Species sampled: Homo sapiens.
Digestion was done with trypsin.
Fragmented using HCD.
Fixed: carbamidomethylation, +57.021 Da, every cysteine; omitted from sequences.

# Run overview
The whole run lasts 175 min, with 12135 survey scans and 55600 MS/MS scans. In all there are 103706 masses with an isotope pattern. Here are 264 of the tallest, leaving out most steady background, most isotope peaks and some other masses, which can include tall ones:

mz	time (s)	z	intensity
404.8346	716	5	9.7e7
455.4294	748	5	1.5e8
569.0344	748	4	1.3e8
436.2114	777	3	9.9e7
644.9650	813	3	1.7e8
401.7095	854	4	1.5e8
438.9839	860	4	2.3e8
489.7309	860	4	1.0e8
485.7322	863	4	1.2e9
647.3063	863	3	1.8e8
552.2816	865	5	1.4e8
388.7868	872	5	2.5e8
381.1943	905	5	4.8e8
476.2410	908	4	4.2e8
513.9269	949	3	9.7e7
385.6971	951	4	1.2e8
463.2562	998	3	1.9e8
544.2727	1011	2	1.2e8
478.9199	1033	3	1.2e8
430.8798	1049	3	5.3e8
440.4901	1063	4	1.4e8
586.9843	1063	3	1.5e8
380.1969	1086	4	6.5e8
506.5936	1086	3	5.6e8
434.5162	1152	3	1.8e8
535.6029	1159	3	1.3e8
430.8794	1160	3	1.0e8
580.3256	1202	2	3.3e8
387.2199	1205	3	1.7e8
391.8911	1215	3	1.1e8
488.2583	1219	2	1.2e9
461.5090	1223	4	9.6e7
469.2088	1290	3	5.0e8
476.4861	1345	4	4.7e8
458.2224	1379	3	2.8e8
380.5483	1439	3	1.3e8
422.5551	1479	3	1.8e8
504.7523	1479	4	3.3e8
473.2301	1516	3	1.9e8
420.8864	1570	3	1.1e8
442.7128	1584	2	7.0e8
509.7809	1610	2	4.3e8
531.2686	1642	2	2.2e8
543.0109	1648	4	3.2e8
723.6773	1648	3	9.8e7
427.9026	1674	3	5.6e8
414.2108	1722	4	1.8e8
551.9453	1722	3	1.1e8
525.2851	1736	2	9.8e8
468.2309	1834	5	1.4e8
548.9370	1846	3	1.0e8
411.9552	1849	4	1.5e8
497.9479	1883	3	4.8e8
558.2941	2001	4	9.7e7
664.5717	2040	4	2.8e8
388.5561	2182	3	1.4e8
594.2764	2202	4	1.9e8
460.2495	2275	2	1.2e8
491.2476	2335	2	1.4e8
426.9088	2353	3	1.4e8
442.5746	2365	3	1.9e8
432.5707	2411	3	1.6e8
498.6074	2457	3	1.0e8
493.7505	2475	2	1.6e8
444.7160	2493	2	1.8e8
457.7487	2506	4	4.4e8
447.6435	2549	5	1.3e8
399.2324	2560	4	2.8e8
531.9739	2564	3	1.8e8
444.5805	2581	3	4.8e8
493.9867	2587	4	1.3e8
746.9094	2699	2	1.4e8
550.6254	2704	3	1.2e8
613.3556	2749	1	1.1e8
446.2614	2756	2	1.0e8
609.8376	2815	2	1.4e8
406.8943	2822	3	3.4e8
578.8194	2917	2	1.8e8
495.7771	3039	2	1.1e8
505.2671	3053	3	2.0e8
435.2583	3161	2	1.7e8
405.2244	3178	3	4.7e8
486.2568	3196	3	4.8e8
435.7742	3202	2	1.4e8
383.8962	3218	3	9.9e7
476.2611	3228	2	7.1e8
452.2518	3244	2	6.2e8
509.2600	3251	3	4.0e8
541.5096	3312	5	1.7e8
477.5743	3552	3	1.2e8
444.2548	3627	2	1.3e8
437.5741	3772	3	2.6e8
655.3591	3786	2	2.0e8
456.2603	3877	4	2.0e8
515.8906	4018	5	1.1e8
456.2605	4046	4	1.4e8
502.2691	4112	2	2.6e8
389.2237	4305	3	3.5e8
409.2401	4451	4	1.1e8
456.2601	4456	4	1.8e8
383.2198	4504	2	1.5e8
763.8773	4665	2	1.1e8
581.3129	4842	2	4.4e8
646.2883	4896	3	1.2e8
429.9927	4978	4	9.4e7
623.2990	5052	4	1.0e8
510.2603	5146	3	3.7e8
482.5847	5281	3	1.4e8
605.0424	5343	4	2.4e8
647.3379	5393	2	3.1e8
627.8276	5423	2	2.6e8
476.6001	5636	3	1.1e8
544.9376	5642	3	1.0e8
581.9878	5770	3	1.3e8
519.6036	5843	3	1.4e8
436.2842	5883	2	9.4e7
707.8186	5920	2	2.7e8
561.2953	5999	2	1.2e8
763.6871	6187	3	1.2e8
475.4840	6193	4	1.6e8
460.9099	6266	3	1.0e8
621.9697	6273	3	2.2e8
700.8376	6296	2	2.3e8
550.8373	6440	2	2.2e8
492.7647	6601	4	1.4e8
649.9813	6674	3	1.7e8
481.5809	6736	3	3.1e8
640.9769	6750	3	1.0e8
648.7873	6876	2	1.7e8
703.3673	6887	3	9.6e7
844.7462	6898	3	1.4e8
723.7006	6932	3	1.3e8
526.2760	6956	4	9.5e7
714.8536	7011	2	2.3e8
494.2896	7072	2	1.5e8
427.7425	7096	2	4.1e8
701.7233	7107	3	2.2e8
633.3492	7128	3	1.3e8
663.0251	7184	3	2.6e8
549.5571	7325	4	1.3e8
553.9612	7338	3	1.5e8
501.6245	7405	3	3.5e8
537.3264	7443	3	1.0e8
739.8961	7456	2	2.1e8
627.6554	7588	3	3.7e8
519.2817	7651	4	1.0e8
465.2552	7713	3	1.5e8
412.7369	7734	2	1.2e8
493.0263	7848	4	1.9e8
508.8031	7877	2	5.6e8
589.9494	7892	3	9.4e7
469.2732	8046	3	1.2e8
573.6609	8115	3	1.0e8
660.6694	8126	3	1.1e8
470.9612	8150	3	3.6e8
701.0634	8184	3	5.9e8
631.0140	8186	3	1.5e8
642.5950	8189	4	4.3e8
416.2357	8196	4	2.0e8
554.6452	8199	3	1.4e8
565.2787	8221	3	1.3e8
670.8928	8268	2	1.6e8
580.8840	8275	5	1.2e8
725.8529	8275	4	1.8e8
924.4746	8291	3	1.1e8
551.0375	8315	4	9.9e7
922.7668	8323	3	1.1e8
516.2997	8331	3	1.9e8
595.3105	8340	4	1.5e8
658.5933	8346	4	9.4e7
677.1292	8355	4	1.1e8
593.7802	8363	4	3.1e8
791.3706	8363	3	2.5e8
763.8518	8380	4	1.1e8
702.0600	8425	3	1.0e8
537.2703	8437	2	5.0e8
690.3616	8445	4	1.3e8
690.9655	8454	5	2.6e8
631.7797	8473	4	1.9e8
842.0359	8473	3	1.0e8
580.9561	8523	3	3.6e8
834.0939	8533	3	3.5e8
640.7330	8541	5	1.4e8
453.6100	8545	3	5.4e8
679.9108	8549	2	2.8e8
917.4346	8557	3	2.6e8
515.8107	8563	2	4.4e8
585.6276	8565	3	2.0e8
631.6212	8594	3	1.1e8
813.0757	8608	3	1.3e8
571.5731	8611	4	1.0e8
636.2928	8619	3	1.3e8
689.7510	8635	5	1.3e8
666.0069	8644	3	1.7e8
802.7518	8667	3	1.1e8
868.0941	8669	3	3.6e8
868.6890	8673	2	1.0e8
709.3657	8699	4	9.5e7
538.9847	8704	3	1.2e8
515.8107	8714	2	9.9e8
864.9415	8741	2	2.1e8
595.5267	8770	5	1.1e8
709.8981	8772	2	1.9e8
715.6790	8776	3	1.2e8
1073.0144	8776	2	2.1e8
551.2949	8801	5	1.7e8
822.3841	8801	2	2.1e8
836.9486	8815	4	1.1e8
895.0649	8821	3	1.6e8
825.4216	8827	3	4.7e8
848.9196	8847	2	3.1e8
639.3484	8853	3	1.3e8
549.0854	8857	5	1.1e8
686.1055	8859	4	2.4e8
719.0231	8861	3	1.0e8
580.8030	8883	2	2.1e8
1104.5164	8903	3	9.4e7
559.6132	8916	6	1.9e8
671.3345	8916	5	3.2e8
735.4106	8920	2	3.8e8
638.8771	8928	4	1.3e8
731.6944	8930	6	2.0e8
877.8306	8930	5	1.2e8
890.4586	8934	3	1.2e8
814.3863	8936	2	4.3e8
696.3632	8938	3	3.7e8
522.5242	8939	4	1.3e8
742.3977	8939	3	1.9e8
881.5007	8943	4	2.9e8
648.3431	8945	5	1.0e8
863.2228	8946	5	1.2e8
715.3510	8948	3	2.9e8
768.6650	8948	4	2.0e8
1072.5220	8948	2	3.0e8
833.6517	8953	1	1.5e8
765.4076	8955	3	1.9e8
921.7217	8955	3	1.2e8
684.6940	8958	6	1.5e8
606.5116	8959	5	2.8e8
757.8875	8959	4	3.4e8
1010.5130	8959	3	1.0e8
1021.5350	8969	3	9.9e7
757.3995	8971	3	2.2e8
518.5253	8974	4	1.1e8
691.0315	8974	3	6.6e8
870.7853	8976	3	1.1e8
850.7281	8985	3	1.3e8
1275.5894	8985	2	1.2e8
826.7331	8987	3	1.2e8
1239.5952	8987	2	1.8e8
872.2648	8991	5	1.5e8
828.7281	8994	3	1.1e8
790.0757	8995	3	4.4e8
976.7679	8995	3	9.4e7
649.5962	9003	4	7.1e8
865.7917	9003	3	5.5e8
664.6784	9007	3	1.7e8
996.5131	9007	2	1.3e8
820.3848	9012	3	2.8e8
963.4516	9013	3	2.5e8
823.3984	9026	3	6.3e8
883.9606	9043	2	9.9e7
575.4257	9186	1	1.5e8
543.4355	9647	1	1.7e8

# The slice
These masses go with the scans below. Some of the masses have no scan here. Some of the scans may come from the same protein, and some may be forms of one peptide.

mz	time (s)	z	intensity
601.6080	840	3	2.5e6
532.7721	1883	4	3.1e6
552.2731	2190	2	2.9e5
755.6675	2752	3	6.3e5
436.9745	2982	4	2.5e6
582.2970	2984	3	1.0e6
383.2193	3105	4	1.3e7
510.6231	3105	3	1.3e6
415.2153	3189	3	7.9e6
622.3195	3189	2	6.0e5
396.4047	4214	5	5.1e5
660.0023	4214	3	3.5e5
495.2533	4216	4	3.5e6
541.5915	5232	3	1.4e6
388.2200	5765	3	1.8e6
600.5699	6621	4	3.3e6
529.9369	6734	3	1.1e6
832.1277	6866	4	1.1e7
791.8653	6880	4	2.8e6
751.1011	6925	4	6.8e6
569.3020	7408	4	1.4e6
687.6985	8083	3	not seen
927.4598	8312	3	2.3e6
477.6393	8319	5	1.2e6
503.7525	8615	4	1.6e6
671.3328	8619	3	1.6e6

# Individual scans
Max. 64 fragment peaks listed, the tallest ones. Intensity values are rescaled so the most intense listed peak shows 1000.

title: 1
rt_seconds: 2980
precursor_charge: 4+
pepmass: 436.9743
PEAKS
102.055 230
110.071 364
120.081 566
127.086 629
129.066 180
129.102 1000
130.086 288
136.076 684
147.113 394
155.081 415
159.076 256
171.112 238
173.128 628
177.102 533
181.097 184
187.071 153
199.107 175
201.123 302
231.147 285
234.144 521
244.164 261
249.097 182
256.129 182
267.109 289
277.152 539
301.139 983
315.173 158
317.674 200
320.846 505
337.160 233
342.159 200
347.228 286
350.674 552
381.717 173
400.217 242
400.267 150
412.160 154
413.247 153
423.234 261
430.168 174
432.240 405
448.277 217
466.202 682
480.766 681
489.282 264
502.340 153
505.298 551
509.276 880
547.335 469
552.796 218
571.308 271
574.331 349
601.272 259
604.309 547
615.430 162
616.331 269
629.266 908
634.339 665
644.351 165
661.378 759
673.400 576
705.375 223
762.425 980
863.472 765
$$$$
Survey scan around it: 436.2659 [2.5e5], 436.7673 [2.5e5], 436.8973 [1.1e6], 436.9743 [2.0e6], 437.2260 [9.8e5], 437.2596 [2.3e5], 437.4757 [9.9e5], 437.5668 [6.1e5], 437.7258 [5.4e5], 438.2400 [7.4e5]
Peak annotations: 102.055 imm E; 110.071 imm H; 120.081 imm F; 127.086 internal GP-CO; 129.102 y_1-H2O; 130.086 y_1-NH3; 136.076 imm Y; 147.113 y_1; 155.081 internal GP; 171.112 internal PT-CO; 181.097 internal PT-H2O; 199.107 internal PT; 244.164 y_2; 249.097 internal HE-H2O; 256.129 internal GPT; 267.109 internal HE; 320.846 y_8³⁺; 337.160 b_3; 381.717 y_6²⁺; 400.267 y_3; 412.160 internal HEY-H2O; 423.234 y_7-H2O²⁺; 430.168 internal HEY; 432.240 y_7²⁺; 466.202 b_4; 480.766 y_8²⁺; 509.276 y_9²⁺; 547.335 y_4; 601.272 a_5; 629.266 b_5; 644.351 y_5-NH3; 661.378 y_5; 762.425 y_6; 863.472 y_7
Potential peptides:
- AQHEYVGPTTNFRPK, probability 99%
Protein: E3 ubiquitin-protein ligase TRIM36 (TRIM36, Q9NQ86)

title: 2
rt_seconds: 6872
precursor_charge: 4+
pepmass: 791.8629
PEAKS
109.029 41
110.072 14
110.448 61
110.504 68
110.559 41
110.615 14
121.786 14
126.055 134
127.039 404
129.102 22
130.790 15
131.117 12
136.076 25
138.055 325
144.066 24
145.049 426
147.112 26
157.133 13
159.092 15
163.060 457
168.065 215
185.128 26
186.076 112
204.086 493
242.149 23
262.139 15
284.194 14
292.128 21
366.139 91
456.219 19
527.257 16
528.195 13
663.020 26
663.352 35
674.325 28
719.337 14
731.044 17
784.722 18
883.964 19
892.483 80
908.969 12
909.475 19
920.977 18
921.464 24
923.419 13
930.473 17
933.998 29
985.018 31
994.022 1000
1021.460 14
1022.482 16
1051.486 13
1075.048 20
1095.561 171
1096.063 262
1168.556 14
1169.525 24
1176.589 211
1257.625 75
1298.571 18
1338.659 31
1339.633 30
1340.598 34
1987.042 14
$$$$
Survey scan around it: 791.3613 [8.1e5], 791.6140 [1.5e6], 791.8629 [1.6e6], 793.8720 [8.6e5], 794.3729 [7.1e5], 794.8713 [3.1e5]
Peak annotations: 110.072 imm H; 129.102 y_1-H2O; 138.055 HexNAc fragment; 144.066 HexNAc fragment; 147.112 y_1; 159.092 imm W; 168.065 HexNAc-2H2O; 186.076 HexNAc-H2O; 204.086 HexNAc; 262.139 y_2; 284.194 internal GII; 366.139 HexHexNAc; 456.219 y_4; 527.257 y_5; 528.195 Hex2HexNAc; 663.020 Y1³⁺; 663.352 Y1³⁺ M+1; 674.325 y_6; 784.722 Y3³⁺; 892.483 Y0²⁺; 994.022 Y1²⁺; 1095.561 Y2²⁺; 1096.063 Y2²⁺ M+1; 1176.589 Y3²⁺; 1257.625 Y4²⁺; 1987.042 Y1
Potential peptides:
- VAWLN[Glycan:HexNAc2Hex6]RSGIIFAGHDK as its M+2 isotope, probability 90%
Protein: Limbic system-associated membrane protein (LSAMP, Q13449)

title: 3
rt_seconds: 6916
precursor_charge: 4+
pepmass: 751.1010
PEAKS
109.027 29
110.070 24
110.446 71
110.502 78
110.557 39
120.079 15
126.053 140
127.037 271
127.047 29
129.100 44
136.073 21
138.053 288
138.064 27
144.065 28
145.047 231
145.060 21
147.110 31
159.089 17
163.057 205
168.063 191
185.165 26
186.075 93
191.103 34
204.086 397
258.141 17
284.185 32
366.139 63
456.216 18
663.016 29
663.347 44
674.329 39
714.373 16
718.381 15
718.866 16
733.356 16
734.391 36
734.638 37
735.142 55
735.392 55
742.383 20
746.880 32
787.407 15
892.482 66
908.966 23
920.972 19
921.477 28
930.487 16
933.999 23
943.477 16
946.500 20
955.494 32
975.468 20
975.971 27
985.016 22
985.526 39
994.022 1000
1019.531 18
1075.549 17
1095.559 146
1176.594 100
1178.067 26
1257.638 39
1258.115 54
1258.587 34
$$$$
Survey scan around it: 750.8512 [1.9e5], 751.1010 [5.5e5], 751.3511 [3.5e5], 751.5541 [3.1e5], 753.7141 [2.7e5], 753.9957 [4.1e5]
Peak annotations: 110.070 imm H; 120.079 imm F; 138.053 HexNAc fragment; 144.065 HexNAc fragment; 145.060 internal SG; 147.110 y_1; 159.089 imm W; 168.063 HexNAc-2H2O; 186.075 HexNAc-H2O; 204.086 HexNAc; 366.139 HexHexNAc; 456.216 y_4; 663.016 Y1³⁺; 663.347 Y1³⁺ M+1; 674.329 y_6; 787.407 y_7; 892.482 Y0²⁺; 994.022 Y1²⁺; 1095.559 Y2²⁺; 1176.594 Y3²⁺; 1257.638 Y4²⁺
Potential peptides:
- VAWLN[Glycan:HexNAc2Hex5]RSGIIFAGHDK as its M+1 isotope, probability 90%
Protein: Limbic system-associated membrane protein (LSAMP, Q13449)

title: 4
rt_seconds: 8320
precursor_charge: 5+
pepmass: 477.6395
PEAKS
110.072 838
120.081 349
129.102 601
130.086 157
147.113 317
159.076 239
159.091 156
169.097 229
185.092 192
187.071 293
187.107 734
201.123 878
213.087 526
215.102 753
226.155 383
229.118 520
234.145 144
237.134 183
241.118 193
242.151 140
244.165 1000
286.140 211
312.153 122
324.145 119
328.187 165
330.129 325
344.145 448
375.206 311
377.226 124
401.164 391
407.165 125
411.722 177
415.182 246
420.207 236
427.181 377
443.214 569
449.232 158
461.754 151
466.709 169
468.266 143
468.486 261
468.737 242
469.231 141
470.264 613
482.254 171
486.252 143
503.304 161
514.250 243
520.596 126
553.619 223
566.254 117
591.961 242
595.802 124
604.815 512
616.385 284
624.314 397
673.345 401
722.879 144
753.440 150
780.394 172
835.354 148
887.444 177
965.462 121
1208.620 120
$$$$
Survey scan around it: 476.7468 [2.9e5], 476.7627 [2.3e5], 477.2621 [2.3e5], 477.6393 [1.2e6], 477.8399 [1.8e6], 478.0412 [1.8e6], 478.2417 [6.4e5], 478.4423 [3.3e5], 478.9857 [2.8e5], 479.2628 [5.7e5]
Peak annotations: 110.072 imm H; 129.102 y_1-H2O; 130.086 y_1-NH3; 147.113 y_1; 159.076 internal DA-CO; 159.091 imm W; 169.097 internal AP; 185.092 internal PD-CO; 187.071 internal DA; 187.107 a_2; 201.123 internal DI-CO; 213.087 internal PD; 215.102 b_2; 226.155 y_2-H2O; 229.118 internal DI; 237.134 internal VH; 244.165 y_2; 312.153 internal PDV; 324.145 internal WH; 328.187 b_3; 330.129 internal DVD; 344.145 internal DID; 375.206 y_3; 377.226 y_6²⁺; 407.165 internal HGPD; 415.182 internal DIDA; 427.181 internal PDVD; 443.214 b_4; 449.232 y_11³⁺; 461.754 y_7-NH3²⁺; 470.264 y_7²⁺; 482.254 y_12³⁺; 503.304 y_4; 514.250 b_5; 520.596 y_13³⁺; 553.619 y_14³⁺; 591.961 y_15³⁺; 604.815 y_10²⁺; 616.385 y_5; 624.314 y_16³⁺; 673.345 y_11²⁺; 722.879 y_12²⁺; 753.440 y_6; 780.394 y_13²⁺; 887.444 y_15²⁺; 1208.620 y_10
Potential peptides:
- VDIDAPDVDVHGPDWHLKMPK, probability 99%
Protein: Neuroblast differentiation-associated protein AHNAK (AHNAK, Q09666)

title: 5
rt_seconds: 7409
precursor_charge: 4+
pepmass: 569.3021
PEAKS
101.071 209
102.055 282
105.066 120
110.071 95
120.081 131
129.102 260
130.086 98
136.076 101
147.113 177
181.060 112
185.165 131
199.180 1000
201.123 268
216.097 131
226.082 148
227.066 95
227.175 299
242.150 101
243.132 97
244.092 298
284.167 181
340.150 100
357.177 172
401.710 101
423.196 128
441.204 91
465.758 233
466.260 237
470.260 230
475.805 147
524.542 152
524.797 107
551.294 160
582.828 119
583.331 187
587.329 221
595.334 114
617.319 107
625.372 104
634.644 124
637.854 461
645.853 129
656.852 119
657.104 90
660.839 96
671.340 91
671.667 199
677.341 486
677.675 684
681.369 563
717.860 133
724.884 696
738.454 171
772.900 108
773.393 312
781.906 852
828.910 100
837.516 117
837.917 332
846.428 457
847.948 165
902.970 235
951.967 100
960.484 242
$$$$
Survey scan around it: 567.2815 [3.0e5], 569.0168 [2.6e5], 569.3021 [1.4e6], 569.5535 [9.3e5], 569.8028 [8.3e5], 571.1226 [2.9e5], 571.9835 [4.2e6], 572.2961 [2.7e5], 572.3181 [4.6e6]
Peak annotations: 101.071 imm Q; 102.055 imm E; 120.081 imm F; 129.102 y_1-H2O; 130.086 y_1-NH3; 136.076 imm Y; 147.113 y_1; 199.180 a_2; 216.097 internal QD-CO; 227.175 b_2; 242.150 internal IQ; 243.132 internal LE; 244.092 internal QD; 357.177 internal IQD; 470.260 b_4; 587.329 y_9²⁺; 637.854 y_10²⁺; 681.369 y_11²⁺; 724.884 y_12²⁺; 772.900 y_13-H2O²⁺; 773.393 y_13-NH3²⁺; 781.906 y_13²⁺; 837.917 y_14-NH3²⁺; 846.428 y_14²⁺; 902.970 y_15²⁺; 951.967 y_16-NH3²⁺; 960.484 y_16²⁺
Potential peptides:
- IIQDLENSSTYAFRVRAYK, probability 99%
Protein: E3 ubiquitin-protein ligase TRIM36 (TRIM36, Q9NQ86)

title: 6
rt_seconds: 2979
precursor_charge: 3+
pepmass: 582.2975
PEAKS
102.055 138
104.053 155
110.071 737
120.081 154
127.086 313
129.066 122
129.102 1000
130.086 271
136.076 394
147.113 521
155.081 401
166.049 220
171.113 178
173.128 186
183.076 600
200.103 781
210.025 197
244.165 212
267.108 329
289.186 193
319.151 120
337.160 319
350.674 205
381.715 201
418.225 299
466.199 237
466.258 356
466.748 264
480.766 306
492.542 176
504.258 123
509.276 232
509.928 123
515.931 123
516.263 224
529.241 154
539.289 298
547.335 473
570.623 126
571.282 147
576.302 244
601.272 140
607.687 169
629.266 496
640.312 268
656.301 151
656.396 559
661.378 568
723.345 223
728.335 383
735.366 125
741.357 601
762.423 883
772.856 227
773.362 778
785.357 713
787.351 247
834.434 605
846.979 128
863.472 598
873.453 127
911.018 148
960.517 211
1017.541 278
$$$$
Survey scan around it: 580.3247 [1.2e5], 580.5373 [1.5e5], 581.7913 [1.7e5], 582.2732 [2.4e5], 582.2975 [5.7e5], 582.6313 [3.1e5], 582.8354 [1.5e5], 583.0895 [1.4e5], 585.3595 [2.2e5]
Same neutral mass as scan 1, in a different charge state and at about the same time. Shared peaks include that scan's y_2, y_4, y_5, y_6, y_6²⁺, y_7, y_8²⁺ and y_9²⁺.
Peak annotations: 102.055 imm E; 110.071 imm H; 120.081 imm F; 127.086 internal GP-CO; 129.102 y_1-H2O; 130.086 y_1-NH3; 136.076 imm Y; 147.113 y_1; 155.081 internal GP; 183.076 b_2-NH3; 200.103 b_2; 244.165 y_2; 267.108 internal HE; 319.151 b_3-H2O; 337.160 b_3; 381.715 y_6²⁺; 466.199 b_4; 480.766 y_8²⁺; 509.276 y_9²⁺; 515.931 y_13³⁺; 516.263 y_13³⁺ M+1; 529.241 internal HEYV; 547.335 y_4; 601.272 a_5; 629.266 b_5; 661.378 y_5; 728.335 b_6; 762.423 y_6; 785.357 b_7; 863.472 y_7; 960.517 y_8; 1017.541 y_9
Potential peptides:
- AQHEYVGPTTNFRPK, probability 99%
Protein: E3 ubiquitin-protein ligase TRIM36 (TRIM36, Q9NQ86)

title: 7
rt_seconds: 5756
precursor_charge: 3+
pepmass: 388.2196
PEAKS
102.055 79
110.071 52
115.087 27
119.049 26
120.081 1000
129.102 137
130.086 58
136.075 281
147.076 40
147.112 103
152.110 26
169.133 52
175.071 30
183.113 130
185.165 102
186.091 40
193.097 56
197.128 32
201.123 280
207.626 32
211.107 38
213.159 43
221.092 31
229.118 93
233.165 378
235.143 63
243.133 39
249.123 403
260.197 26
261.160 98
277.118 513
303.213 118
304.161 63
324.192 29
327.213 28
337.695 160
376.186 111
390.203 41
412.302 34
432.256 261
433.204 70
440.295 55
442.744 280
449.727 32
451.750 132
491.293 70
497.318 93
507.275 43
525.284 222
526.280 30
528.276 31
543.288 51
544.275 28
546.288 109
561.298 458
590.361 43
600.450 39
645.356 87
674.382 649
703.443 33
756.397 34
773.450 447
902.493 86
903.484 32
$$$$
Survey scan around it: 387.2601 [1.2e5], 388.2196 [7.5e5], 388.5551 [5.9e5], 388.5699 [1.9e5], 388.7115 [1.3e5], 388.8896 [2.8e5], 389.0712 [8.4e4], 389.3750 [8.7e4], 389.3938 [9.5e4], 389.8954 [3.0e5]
Peak annotations: 102.055 imm E; 120.081 imm F; 129.102 y_1-H2O; 130.086 y_1-NH3; 147.112 y_1; 152.110 y_2²⁺; 185.165 internal VL-CO; 201.123 internal EV-CO; 207.626 y_3-H2O²⁺; 211.107 internal EV-H2O; 213.159 internal VL; 229.118 internal EV; 233.165 a_2; 243.133 internal LE; 249.123 internal FE-CO; 261.160 b_2; 277.118 internal FE; 303.213 y_2; 337.695 y_5²⁺; 376.186 internal FEV; 390.203 b_3; 432.256 y_3; 442.744 y_7-H2O²⁺; 451.750 y_7²⁺; 525.284 y_8²⁺; 528.276 internal LEER; 543.288 y_4-H2O; 544.275 y_4-NH3; 561.298 y_4; 674.382 y_5; 773.450 y_6; 902.493 y_7
Potential peptides:
- LFEVLEERK, probability 99%
Protein: E3 ubiquitin-protein ligase TRIM36 (TRIM36, Q9NQ86)

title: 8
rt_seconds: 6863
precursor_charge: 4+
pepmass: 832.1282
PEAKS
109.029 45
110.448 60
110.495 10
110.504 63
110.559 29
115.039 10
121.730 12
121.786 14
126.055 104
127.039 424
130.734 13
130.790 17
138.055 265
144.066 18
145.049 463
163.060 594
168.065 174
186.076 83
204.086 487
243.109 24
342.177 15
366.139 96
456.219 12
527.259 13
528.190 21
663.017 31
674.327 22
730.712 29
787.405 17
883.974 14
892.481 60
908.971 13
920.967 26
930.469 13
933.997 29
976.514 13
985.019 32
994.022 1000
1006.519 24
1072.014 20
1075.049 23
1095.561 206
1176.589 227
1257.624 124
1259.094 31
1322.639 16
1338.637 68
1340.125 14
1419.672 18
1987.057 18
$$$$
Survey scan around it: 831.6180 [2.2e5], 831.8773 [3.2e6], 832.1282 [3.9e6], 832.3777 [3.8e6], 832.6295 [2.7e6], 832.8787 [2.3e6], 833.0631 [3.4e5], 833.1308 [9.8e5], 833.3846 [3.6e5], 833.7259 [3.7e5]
Peak annotations: 138.055 HexNAc fragment; 144.066 HexNAc fragment; 168.065 HexNAc-2H2O; 186.076 HexNAc-H2O; 204.086 HexNAc; 366.139 HexHexNAc; 456.219 y_4; 527.259 y_5; 528.190 Hex2HexNAc; 663.017 Y1³⁺; 674.327 y_6; 730.712 Y2³⁺; 787.405 y_7; 892.481 Y0²⁺; 994.022 Y1²⁺; 1095.561 Y2²⁺; 1176.589 Y3²⁺; 1257.624 Y4²⁺; 1338.637 Y5²⁺; 1987.057 Y1
Potential peptides:
- VAWLN[Glycan:HexNAc2Hex7]RSGIIFAGHDK as its M+1 isotope, probability 90%
Protein: Limbic system-associated membrane protein (LSAMP, Q13449)

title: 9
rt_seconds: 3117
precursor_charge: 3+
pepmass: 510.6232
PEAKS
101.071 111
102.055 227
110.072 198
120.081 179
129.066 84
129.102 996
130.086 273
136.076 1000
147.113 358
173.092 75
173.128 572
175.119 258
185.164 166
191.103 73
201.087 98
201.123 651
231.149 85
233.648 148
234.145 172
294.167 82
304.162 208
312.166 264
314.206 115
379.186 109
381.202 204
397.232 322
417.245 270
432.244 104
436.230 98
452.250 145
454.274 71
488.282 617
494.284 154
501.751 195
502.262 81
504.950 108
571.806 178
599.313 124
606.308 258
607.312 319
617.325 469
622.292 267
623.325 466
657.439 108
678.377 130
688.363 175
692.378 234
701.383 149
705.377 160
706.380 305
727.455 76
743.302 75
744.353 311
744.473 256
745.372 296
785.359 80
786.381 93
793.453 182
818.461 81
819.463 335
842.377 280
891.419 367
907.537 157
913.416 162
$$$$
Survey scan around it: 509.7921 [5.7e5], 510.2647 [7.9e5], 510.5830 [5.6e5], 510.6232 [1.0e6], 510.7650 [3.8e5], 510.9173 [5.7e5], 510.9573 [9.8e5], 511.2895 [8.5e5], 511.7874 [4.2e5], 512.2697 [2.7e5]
Peak annotations: 101.071 imm Q; 102.055 imm E; 110.072 imm H; 129.102 y_1-H2O; 130.086 y_1-NH3; 136.076 imm Y; 147.113 y_1; 191.103 b_3²⁺; 294.167 b_2; 312.166 b_5²⁺; 381.202 b_3; 454.274 y_7²⁺; 494.284 b_4; 504.950 precursor-NH3³⁺; 571.806 b_9²⁺; 623.325 b_5; 657.439 y_5; 678.377 y_11-H2O²⁺; 692.378 b_11²⁺; 744.473 y_6; 786.381 b_6; 907.537 y_7
Potential peptides:
- RHSLEYSLRIQK, probability 99%
Protein: Limbic system-associated membrane protein (LSAMP, Q13449)

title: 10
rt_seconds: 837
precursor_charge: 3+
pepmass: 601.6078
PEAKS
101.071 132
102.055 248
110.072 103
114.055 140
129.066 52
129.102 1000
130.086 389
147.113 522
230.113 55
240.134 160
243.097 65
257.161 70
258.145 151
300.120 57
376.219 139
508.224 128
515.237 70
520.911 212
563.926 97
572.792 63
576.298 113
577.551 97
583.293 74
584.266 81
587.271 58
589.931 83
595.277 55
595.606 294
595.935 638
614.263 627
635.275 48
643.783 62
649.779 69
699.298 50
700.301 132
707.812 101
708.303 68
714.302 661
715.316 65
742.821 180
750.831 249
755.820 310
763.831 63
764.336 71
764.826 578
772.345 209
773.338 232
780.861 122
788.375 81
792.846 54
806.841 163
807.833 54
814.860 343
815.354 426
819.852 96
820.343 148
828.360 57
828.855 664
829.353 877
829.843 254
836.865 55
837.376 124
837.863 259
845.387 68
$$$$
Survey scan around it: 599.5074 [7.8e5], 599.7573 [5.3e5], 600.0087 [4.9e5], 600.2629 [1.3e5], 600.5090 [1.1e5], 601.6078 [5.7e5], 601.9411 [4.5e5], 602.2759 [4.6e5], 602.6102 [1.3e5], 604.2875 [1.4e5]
Peak annotations: 101.071 imm Q; 102.055 imm E; 114.055 b_1; 129.102 y_1-H2O; 130.086 y_1-NH3; 147.113 y_1; 230.113 internal TQ; 243.097 b_2; 257.161 y_2-H2O; 258.145 y_2-NH3; 300.120 b_3; 376.219 y_3; 508.224 b_9²⁺; 520.911 y_14³⁺; 563.926 y_15³⁺; 576.298 y_5; 595.606 precursor-H2O³⁺; 595.935 precursor-NH3³⁺; 614.263 b_11²⁺; 649.779 b_12²⁺; 714.302 b_13²⁺; 755.820 b_14-H2O²⁺; 764.826 b_14²⁺; 772.345 y_14-NH3²⁺; 780.861 y_14²⁺; 788.375 y_7; 819.852 b_15-H2O²⁺; 820.343 b_15-NH3²⁺; 828.855 b_15²⁺; 829.353 b_15²⁺ M+1; 836.865 y_15-NH3²⁺; 845.387 y_15²⁺
Potential peptides:
- [Acetyl]-AEGGGCRERPDAETQK, probability 99%
Protein: Ubiquitin carboxyl-terminal hydrolase 4 (USP4, Q13107)

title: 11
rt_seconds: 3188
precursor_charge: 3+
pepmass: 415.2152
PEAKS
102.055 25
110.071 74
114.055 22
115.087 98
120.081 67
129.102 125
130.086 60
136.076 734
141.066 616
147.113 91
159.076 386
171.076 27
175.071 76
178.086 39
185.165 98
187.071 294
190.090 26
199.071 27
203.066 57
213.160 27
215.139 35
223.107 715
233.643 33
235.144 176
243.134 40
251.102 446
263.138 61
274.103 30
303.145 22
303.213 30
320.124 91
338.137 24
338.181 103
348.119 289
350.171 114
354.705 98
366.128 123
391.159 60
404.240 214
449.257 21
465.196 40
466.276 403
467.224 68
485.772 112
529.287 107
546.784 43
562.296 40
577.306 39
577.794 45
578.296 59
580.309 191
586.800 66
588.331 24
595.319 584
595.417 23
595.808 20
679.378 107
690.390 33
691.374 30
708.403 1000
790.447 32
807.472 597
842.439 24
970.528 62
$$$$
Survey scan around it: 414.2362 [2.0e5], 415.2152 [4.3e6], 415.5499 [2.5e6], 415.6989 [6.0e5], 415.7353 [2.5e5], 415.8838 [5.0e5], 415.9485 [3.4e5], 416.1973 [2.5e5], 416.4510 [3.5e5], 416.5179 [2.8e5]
Peak annotations: 102.055 imm E; 129.102 y_1-H2O; 130.086 y_1-NH3; 136.076 imm Y; 147.113 y_1; 159.076 a_2; 175.071 internal DS-CO; 185.165 internal VL-CO; 187.071 b_2; 203.066 internal DS; 213.160 internal VL; 215.139 internal LE-CO; 223.107 internal SY-CO; 233.643 y_3²⁺; 235.144 internal YV-CO; 243.134 internal LE; 251.102 internal SY; 263.138 internal YV; 274.103 b_3; 303.213 y_2; 348.119 internal DSY-H2O; 350.171 internal SYV; 354.705 y_5²⁺; 366.128 internal DSY; 404.240 y_6²⁺; 465.196 internal DSYV; 466.276 y_3; 485.772 y_7²⁺; 529.287 y_8²⁺; 562.296 internal LEYR; 577.306 y_4-H2O; 577.794 y_9-H2O²⁺; 578.296 y_4-NH3; 586.800 y_9²⁺; 595.319 y_4; 690.390 y_5-H2O; 691.374 y_5-NH3; 708.403 y_5; 790.447 y_6-NH3; 807.472 y_6; 970.528 y_7
Potential peptides:
- ADSYVLEYRK, probability 99%
Protein: E3 ubiquitin-protein ligase TRIM36 (TRIM36, Q9NQ86)

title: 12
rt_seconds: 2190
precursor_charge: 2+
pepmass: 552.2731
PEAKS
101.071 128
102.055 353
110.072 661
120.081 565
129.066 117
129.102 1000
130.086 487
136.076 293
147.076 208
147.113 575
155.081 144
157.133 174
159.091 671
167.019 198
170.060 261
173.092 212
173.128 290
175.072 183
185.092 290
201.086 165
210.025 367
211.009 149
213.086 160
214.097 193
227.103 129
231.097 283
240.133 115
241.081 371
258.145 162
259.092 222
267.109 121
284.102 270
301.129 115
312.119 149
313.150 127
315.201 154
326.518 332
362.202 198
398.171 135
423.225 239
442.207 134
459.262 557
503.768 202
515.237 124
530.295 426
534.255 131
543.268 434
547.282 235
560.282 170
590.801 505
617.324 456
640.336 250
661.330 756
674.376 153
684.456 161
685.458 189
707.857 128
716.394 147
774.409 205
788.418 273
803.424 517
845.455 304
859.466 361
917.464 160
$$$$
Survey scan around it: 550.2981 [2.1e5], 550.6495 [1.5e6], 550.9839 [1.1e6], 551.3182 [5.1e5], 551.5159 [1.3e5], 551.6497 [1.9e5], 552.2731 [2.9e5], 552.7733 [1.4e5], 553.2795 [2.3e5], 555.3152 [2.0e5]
Peak annotations: 102.055 a_1; 110.072 imm H; 120.081 imm F; 129.102 y_1-H2O; 130.086 y_1-NH3; 147.113 y_1; 231.097 a_2; 241.081 b_2-H2O; 258.145 y_2-H2O; 259.092 b_2; 312.119 b_3-H2O; 423.225 y_3; 543.268 precursor-H2O²⁺; 560.282 y_4; 661.330 y_5; 774.409 y_6; 845.455 y_7
Potential peptides:
- EEAITHFEK, probability 99%
Protein: E3 ubiquitin-protein ligase TRIM36 (TRIM36, Q9NQ86)

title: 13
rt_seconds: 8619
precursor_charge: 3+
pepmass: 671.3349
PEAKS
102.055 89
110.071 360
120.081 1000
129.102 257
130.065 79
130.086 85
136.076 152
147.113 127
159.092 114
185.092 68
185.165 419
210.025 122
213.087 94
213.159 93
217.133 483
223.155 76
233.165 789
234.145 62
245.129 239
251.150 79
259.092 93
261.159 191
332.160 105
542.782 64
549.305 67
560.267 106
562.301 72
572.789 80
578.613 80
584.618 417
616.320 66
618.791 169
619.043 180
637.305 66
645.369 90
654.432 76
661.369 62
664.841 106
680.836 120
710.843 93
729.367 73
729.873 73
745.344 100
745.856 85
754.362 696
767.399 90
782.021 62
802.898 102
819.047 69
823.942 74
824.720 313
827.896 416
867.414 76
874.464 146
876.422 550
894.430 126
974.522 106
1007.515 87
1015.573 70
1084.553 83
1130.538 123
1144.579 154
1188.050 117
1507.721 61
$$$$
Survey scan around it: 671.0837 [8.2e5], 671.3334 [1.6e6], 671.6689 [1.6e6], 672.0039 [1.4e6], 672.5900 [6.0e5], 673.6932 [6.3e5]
Peak annotations: 102.055 imm E; 110.071 imm H; 120.081 imm F; 217.133 internal PF-CO; 223.155 internal HI-CO; 233.165 a_2; 245.129 internal PF; 251.150 internal HI; 259.092 y_2-H2O; 261.159 b_2; 332.160 internal PFS; 572.789 y_9²⁺; 584.618 y_14³⁺; 637.305 y_10²⁺; 710.843 y_11²⁺; 754.362 y_12²⁺; 827.896 y_13²⁺; 867.414 y_14-H2O²⁺; 876.422 y_14²⁺; 894.430 y_7; 1007.515 y_8; 1144.579 y_9; 1507.721 y_12
Potential peptides:
- FLPFSFEHIREGKFEE, probability 99%
Protein: V-type proton ATPase 116 kDa subunit a 1 (ATP6V0A1, Q93050)

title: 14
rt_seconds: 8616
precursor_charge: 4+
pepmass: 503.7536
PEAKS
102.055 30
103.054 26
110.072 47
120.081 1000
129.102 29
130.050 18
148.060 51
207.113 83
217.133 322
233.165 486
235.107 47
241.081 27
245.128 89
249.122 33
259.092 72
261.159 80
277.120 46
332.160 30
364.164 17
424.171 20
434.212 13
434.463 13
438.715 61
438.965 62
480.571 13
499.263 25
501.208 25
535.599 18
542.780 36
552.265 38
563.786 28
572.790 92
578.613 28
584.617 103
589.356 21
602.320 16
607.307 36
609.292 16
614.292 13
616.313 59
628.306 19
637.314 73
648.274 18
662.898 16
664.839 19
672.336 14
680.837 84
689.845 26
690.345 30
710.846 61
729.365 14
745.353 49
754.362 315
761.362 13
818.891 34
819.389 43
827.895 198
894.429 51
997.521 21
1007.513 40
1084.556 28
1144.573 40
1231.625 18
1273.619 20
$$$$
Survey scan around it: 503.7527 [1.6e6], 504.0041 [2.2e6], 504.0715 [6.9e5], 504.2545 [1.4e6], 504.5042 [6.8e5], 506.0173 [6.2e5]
The same neutral mass as scan 13, at another charge and at about the same time. Shared peaks include that scan's y_8, y_9, y_9²⁺, y_10²⁺, y_11²⁺, y_12²⁺, y_13²⁺ and y_14³⁺.
Peak annotations: 102.055 imm E; 110.072 imm H; 120.081 imm F; 130.050 y_1-H2O; 148.060 y_1; 207.113 internal FS-CO; 217.133 internal PF-CO; 233.165 a_2; 235.107 internal FS; 245.128 internal PF; 249.122 internal FE-CO; 259.092 y_2-H2O; 261.159 b_2; 277.120 internal FE; 332.160 internal PFS; 424.171 y_3; 438.715 y_7-H2O²⁺; 501.208 internal SFEH; 552.265 y_4; 563.786 y_9-H2O²⁺; 572.790 y_9²⁺; 584.617 y_14³⁺; 609.292 y_5; 628.306 y_10-H2O²⁺; 637.314 y_10²⁺; 710.846 y_11²⁺; 745.353 y_12-H2O²⁺; 754.362 y_12²⁺; 818.891 y_13-H2O²⁺; 819.389 y_13-NH3²⁺; 827.895 y_13²⁺; 894.429 y_7; 1007.513 y_8; 1144.573 y_9; 1273.619 y_10
Potential peptides:
- FLPFSFEHIREGKFEE, probability 99%
Protein: V-type proton ATPase 116 kDa subunit a 1 (ATP6V0A1, Q93050)

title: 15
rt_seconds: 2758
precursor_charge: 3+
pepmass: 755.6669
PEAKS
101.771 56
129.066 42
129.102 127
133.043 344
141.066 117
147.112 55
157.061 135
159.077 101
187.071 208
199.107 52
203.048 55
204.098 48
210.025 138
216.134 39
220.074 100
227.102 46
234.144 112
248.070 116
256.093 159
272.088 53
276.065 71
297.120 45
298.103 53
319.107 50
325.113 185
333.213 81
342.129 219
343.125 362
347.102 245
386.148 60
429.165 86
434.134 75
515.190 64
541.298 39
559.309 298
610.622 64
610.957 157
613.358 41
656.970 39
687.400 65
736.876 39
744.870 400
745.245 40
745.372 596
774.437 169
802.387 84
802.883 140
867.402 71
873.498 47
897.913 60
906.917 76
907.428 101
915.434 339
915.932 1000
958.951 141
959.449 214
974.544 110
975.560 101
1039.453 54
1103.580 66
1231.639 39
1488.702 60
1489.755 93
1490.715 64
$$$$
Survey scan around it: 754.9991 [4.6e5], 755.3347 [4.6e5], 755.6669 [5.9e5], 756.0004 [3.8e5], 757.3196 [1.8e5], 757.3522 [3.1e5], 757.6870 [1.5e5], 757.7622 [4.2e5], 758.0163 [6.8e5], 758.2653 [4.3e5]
Peak annotations: none made
Potential peptides: unidentified

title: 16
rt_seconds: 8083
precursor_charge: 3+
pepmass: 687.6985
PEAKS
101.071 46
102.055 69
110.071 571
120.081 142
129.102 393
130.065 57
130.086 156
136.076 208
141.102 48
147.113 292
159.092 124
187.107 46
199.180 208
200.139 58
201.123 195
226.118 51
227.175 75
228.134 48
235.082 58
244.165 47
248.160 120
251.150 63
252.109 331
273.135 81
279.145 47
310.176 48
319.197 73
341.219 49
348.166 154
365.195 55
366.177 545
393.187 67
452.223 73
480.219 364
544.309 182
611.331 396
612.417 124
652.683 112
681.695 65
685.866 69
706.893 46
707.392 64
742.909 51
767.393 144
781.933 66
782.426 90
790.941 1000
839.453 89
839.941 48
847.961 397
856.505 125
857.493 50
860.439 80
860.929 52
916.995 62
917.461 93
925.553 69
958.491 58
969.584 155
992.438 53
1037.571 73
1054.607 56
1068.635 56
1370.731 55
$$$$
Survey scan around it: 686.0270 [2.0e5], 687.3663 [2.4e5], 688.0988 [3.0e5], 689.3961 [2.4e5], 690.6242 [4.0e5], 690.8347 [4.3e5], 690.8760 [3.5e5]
Peak annotations: 101.071 imm Q; 102.055 imm E; 129.102 y_1-H2O; 130.086 y_1-NH3; 136.076 imm Y; 147.113 y_1; 159.092 imm W; 199.180 a_2; 227.175 b_2; 341.219 b_3; 612.417 y_5; 681.695 precursor-NH3³⁺; 685.866 y_12²⁺; 767.393 y_13²⁺; 860.439 y_14²⁺; 917.461 y_15²⁺; 925.553 y_8; 1037.571 y_9-NH3; 1054.607 y_9; 1370.731 y_12
Potential peptides:
- LLNWYGCVEGQQPIVRK as its M+1 isotope, probability 99%
Protein: Ubiquitin carboxyl-terminal hydrolase 4 (USP4, Q13107)

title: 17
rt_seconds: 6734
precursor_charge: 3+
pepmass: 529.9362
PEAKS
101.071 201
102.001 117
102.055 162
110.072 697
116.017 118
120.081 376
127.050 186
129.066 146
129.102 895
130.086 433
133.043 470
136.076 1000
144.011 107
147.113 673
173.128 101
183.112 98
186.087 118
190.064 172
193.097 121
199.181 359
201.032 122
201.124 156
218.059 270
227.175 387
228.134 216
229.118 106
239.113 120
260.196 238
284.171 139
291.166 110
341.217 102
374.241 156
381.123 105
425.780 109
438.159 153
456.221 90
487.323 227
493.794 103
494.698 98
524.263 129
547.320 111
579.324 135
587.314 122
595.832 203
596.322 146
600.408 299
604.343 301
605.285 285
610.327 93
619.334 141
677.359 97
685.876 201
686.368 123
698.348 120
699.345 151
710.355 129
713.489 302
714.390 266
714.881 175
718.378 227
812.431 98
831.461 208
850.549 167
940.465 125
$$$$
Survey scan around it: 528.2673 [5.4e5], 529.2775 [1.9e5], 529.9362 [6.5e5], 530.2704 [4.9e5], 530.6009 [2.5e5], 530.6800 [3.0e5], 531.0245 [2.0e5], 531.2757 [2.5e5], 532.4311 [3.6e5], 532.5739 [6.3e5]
Peak annotations: 102.055 imm E; 110.072 imm H; 129.102 y_1-H2O; 130.086 y_1-NH3; 133.043 a_1; 136.076 imm Y; 147.113 y_1; 190.064 a_2; 199.181 internal LL-CO; 218.059 b_2; 227.175 internal LL; 228.134 internal LN; 260.196 y_2; 341.217 internal LLN; 374.241 y_3; 381.123 b_3; 425.780 y_7²⁺; 438.159 b_7²⁺; 487.323 y_4; 494.698 b_8²⁺; 524.263 precursor-NH3³⁺; 547.320 y_9²⁺; 595.832 y_10-NH3²⁺; 600.408 y_5; 604.343 y_10²⁺; 677.359 y_11-NH3²⁺; 685.876 y_11²⁺; 713.489 y_6; 714.390 y_12²⁺; 850.549 y_7
Potential peptides:
- CGYNNEHLLLNLK, probability 99%
Protein: E3 ubiquitin-protein ligase TRIM36 (TRIM36, Q9NQ86)

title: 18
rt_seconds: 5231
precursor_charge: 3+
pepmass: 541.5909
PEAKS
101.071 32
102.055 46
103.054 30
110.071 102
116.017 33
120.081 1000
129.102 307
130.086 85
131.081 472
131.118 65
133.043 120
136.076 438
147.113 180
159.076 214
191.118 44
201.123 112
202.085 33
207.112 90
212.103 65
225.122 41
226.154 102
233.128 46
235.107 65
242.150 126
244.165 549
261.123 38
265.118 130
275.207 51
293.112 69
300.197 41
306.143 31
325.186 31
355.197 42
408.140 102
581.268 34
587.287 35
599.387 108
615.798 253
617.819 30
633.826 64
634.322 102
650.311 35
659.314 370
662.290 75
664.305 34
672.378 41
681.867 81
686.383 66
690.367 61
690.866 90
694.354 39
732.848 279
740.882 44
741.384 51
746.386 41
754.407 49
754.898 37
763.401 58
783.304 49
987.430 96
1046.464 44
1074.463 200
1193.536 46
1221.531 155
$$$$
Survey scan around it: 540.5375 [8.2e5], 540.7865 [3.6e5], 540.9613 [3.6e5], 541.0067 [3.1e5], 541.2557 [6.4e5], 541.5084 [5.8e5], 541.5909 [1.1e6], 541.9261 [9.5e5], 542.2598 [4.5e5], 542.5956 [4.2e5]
Peak annotations: 102.055 imm E; 120.081 imm F; 129.102 y_1-H2O; 130.086 y_1-NH3; 131.081 a_2; 136.076 imm Y; 147.113 y_1; 159.076 b_2; 207.112 internal FS-CO; 226.154 y_2-H2O; 235.107 internal FS; 244.165 y_2; 306.143 b_3; 355.197 y_3-H2O; 587.287 y_10²⁺; 615.798 y_11²⁺; 634.322 y_6; 650.311 y_12-H2O²⁺; 659.314 y_12²⁺; 732.848 y_13²⁺; 1046.464 b_10
Potential peptides:
- SAFSGGYYRGGFEPK, probability 99%
Protein: Mitochondrial import inner membrane translocase subunit TIM14 (DNAJC19, Q96DA6)

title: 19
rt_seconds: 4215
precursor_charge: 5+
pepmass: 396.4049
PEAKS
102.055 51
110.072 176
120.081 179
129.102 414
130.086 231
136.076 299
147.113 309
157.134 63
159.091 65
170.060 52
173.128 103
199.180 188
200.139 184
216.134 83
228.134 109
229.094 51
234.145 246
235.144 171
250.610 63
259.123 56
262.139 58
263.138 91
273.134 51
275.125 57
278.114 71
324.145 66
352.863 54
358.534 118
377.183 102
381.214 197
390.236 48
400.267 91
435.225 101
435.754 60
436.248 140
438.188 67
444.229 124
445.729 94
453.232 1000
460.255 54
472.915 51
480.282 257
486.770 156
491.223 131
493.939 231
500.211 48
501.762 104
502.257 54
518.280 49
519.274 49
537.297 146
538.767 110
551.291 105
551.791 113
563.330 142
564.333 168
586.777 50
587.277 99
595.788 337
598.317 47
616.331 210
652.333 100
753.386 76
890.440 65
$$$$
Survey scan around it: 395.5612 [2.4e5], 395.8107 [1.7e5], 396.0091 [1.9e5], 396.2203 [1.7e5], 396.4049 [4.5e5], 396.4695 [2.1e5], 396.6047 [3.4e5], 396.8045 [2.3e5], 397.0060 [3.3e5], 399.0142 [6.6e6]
Peak annotations: 102.055 imm E; 110.072 imm H; 129.102 y_1-H2O; 130.086 y_1-NH3; 136.076 imm Y; 147.113 y_1; 159.091 imm W; 235.144 a_2; 262.139 y_2; 263.138 b_2; 377.183 b_3; 390.236 y_3; 435.225 y_10³⁺; 438.188 internal NWH; 445.729 y_7²⁺; 472.915 y_11³⁺; 491.223 b_4; 502.257 y_4-NH3; 519.274 y_4; 538.767 y_8²⁺; 586.777 y_9-H2O²⁺; 587.277 y_9-NH3²⁺; 595.788 y_9²⁺; 598.317 y_5-H2O; 616.331 y_5; 652.333 y_10²⁺; 753.386 y_6; 890.440 y_7
Potential peptides:
- VYNNALINWHHPEKDK, probability 99%
Protein: E3 ubiquitin-protein ligase TRIM36 (TRIM36, Q9NQ86)

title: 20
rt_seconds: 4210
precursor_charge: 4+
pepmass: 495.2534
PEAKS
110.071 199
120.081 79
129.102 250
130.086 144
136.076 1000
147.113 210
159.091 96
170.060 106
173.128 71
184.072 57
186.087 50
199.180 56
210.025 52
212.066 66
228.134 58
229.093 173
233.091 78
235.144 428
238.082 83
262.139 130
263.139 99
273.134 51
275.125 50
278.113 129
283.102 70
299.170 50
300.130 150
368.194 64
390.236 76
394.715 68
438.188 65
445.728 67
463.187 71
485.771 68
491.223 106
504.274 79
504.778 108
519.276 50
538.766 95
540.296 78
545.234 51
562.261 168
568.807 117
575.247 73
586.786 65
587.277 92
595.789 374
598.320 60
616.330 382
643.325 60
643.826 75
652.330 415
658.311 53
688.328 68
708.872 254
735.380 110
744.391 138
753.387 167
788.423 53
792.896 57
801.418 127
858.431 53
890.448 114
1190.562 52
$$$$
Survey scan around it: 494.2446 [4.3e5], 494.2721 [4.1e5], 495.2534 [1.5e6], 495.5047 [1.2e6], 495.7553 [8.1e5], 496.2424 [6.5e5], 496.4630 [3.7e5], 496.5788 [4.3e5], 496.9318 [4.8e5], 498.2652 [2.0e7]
Same neutral mass as scan 19, in a different charge state and at about the same time. Shared peaks include scan 19's y_4, y_5, y_6, y_7, y_7²⁺, y_8²⁺, y_9²⁺ and y_10²⁺.
Peak annotations: 110.071 imm H; 129.102 y_1-H2O; 130.086 y_1-NH3; 136.076 imm Y; 147.113 y_1; 159.091 imm W; 186.087 internal NA; 228.134 internal IN; 229.093 internal NN; 235.144 a_2; 262.139 y_2; 263.139 b_2; 275.125 internal HH; 278.113 internal YN; 299.170 internal NAL; 300.130 internal NNA; 368.194 y_6-H2O²⁺; 390.236 y_3; 438.188 internal NWH; 445.728 y_7²⁺; 491.223 b_4; 519.276 y_4; 538.766 y_8²⁺; 545.234 b_5-NH3; 562.261 b_5; 575.247 internal NWHH; 586.786 y_9-H2O²⁺; 587.277 y_9-NH3²⁺; 595.789 y_9²⁺; 598.320 y_5-H2O; 616.330 y_5; 643.325 y_10-H2O²⁺; 643.826 y_10-H2O²⁺ M+1; 652.330 y_10²⁺; 708.872 y_11²⁺; 735.380 y_6-H2O; 744.391 y_12²⁺; 753.387 y_6; 788.423 b_7; 792.896 y_13-NH3²⁺; 801.418 y_13²⁺; 858.431 y_14²⁺; 890.448 y_7; 1190.562 y_9
Potential peptides:
- VYNNALINWHHPEKDK, probability 99%
Protein: E3 ubiquitin-protein ligase TRIM36 (TRIM36, Q9NQ86)

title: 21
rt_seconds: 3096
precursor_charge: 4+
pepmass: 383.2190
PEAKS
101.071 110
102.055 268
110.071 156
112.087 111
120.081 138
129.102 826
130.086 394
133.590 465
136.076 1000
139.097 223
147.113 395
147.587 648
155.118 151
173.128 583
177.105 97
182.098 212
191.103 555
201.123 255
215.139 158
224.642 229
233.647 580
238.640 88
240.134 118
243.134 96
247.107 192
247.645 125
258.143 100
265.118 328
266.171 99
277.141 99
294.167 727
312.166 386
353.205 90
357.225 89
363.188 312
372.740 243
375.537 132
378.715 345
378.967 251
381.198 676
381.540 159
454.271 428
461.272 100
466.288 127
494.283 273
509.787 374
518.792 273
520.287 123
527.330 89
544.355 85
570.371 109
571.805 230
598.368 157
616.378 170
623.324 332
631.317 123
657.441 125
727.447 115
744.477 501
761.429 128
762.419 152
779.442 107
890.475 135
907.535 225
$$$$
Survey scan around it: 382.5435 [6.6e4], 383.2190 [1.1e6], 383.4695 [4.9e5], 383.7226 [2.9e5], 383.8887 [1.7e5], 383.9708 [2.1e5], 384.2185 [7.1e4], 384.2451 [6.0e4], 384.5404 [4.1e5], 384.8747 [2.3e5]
The same neutral mass as scan 9, in a different charge state and at about the same time. The peaks in common include scan 9's b_5, b_5²⁺, b_9²⁺, y_1, y_5, y_6, y_7 and y_7²⁺.
Peak annotations: 101.071 imm Q; 102.055 imm E; 110.071 imm H; 112.087 imm R-NH3; 129.102 y_1-H2O; 130.086 y_1-NH3; 136.076 imm Y; 147.113 y_1; 147.587 b_2²⁺; 173.128 internal SL-CO; 182.098 b_3-H2O²⁺; 191.103 b_3²⁺; 201.123 internal SL; 215.139 internal LE-CO; 238.640 b_4-H2O²⁺; 243.134 internal LE; 247.645 b_4²⁺; 258.143 y_2-NH3; 266.171 a_2; 277.141 b_2-NH3; 294.167 b_2; 312.166 b_5²⁺; 353.205 a_3; 357.225 internal SLR; 363.188 b_3-H2O; 372.740 y_6²⁺; 378.715 precursor-H2O⁴⁺; 378.967 precursor-H2O⁴⁺ M+1; 381.198 b_3; 381.540 b_9³⁺; 454.271 y_7²⁺; 466.288 a_4; 494.283 b_4; 509.787 y_8-H2O²⁺; 518.792 y_8²⁺; 520.287 internal YSLR; 527.330 y_4-NH3; 544.355 y_4; 571.805 b_9²⁺; 623.324 b_5; 657.441 y_5; 727.447 y_6-NH3; 744.477 y_6; 907.535 y_7
Potential peptides:
- RHSLEYSLRIQK, probability 99%
Protein: Limbic system-associated membrane protein (LSAMP, Q13449)

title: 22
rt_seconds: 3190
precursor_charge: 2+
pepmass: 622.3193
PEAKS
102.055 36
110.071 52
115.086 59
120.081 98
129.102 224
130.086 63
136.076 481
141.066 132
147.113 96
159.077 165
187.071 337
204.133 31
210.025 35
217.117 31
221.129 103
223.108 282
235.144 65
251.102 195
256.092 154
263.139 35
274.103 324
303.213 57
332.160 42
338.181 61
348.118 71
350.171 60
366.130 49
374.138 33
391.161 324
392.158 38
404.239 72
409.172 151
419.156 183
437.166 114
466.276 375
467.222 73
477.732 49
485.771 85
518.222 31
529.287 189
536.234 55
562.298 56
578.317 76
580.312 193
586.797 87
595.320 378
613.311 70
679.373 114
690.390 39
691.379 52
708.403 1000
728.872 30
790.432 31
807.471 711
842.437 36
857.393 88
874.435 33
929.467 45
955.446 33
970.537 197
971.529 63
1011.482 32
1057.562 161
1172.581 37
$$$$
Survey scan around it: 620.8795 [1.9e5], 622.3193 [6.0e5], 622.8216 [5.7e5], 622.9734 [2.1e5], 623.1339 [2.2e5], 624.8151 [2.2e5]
The same neutral mass as scan 11, in a different charge state and at about the same time. The peaks in common include that scan's y_4, y_5, y_6, y_6²⁺, y_7, y_7²⁺, y_8²⁺ and y_9²⁺.
Peak annotations: 102.055 imm E; 129.102 y_1-H2O; 130.086 y_1-NH3; 136.076 imm Y; 147.113 y_1; 159.077 a_2; 187.071 b_2; 223.108 internal SY-CO; 235.144 internal YV-CO; 251.102 internal SY; 256.092 b_3-H2O; 263.139 internal YV; 274.103 b_3; 303.213 y_2; 332.160 internal SYV-H2O; 348.118 internal DSY-H2O; 350.171 internal SYV; 366.130 internal DSY; 404.239 y_6²⁺; 409.172 a_4; 419.156 b_4-H2O; 437.166 b_4; 466.276 y_3; 485.771 y_7²⁺; 518.222 b_5-H2O; 529.287 y_8²⁺; 536.234 b_5; 562.298 internal LEYR; 586.797 y_9²⁺; 595.320 y_4; 613.311 precursor-H2O²⁺; 690.390 y_5-H2O; 691.379 y_5-NH3; 708.403 y_5; 807.471 y_6; 970.537 y_7; 1057.562 y_8
Potential peptides:
- ADSYVLEYRK, probability 99%
Protein: E3 ubiquitin-protein ligase TRIM36 (TRIM36, Q9NQ86)

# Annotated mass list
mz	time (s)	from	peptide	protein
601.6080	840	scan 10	[Acetyl]-AEGGGCRERPDAETQK	USP4
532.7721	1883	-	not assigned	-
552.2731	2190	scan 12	EEAITHFEK	TRIM36
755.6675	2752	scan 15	not assigned	-
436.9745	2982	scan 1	AQHEYVGPTTNFRPK	TRIM36
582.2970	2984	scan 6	AQHEYVGPTTNFRPK	TRIM36
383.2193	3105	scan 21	RHSLEYSLRIQK	LSAMP
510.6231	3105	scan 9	RHSLEYSLRIQK	LSAMP
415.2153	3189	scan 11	ADSYVLEYRK	TRIM36
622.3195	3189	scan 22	ADSYVLEYRK	TRIM36
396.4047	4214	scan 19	VYNNALINWHHPEKDK	TRIM36
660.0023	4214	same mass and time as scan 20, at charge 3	VYNNALINWHHPEKDK	TRIM36
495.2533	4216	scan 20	VYNNALINWHHPEKDK	TRIM36
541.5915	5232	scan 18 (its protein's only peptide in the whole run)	SAFSGGYYRGGFEPK	DNAJC19 (rests on one peptide)
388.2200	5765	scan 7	LFEVLEERK	TRIM36
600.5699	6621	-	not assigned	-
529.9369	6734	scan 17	CGYNNEHLLLNLK	TRIM36
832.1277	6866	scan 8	VAWLN[Glycan:HexNAc2Hex7]RSGIIFAGHDK as its M+1 isotope	LSAMP
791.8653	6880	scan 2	VAWLN[Glycan:HexNAc2Hex6]RSGIIFAGHDK as its M+2 isotope	LSAMP
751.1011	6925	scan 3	VAWLN[Glycan:HexNAc2Hex5]RSGIIFAGHDK as its M+1 isotope	LSAMP
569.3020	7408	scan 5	IIQDLENSSTYAFRVRAYK	TRIM36
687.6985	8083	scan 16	LLNWYGCVEGQQPIVRK as its M+1 isotope	USP4
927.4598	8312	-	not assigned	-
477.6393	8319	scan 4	VDIDAPDVDVHGPDWHLKMPK	AHNAK
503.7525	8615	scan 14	FLPFSFEHIREGKFEE	ATP6V0A1
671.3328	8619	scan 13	FLPFSFEHIREGKFEE	ATP6V0A1

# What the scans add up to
- Scans 1, 5, 6, 7, 11, 12, 17, 19, 20 and 22: 7 peptides of E3 ubiquitin-protein ligase TRIM36 (TRIM36, Q9NQ86). These scans cover residues 194-208, 297-314, 429-454, 474-492 and 521-533 of its 728 residues.
- Scans 2, 3, 8, 9 and 21: 2 peptides of Limbic system-associated membrane protein (LSAMP, Q13449). These scans cover residues 62-77 and 89-100 of its 338 residues.
- Scans 10 and 16: 2 peptides of Ubiquitin carboxyl-terminal hydrolase 4 (USP4, Q13107). These scans cover residues 2-17 and 104-120 of its 963 residues.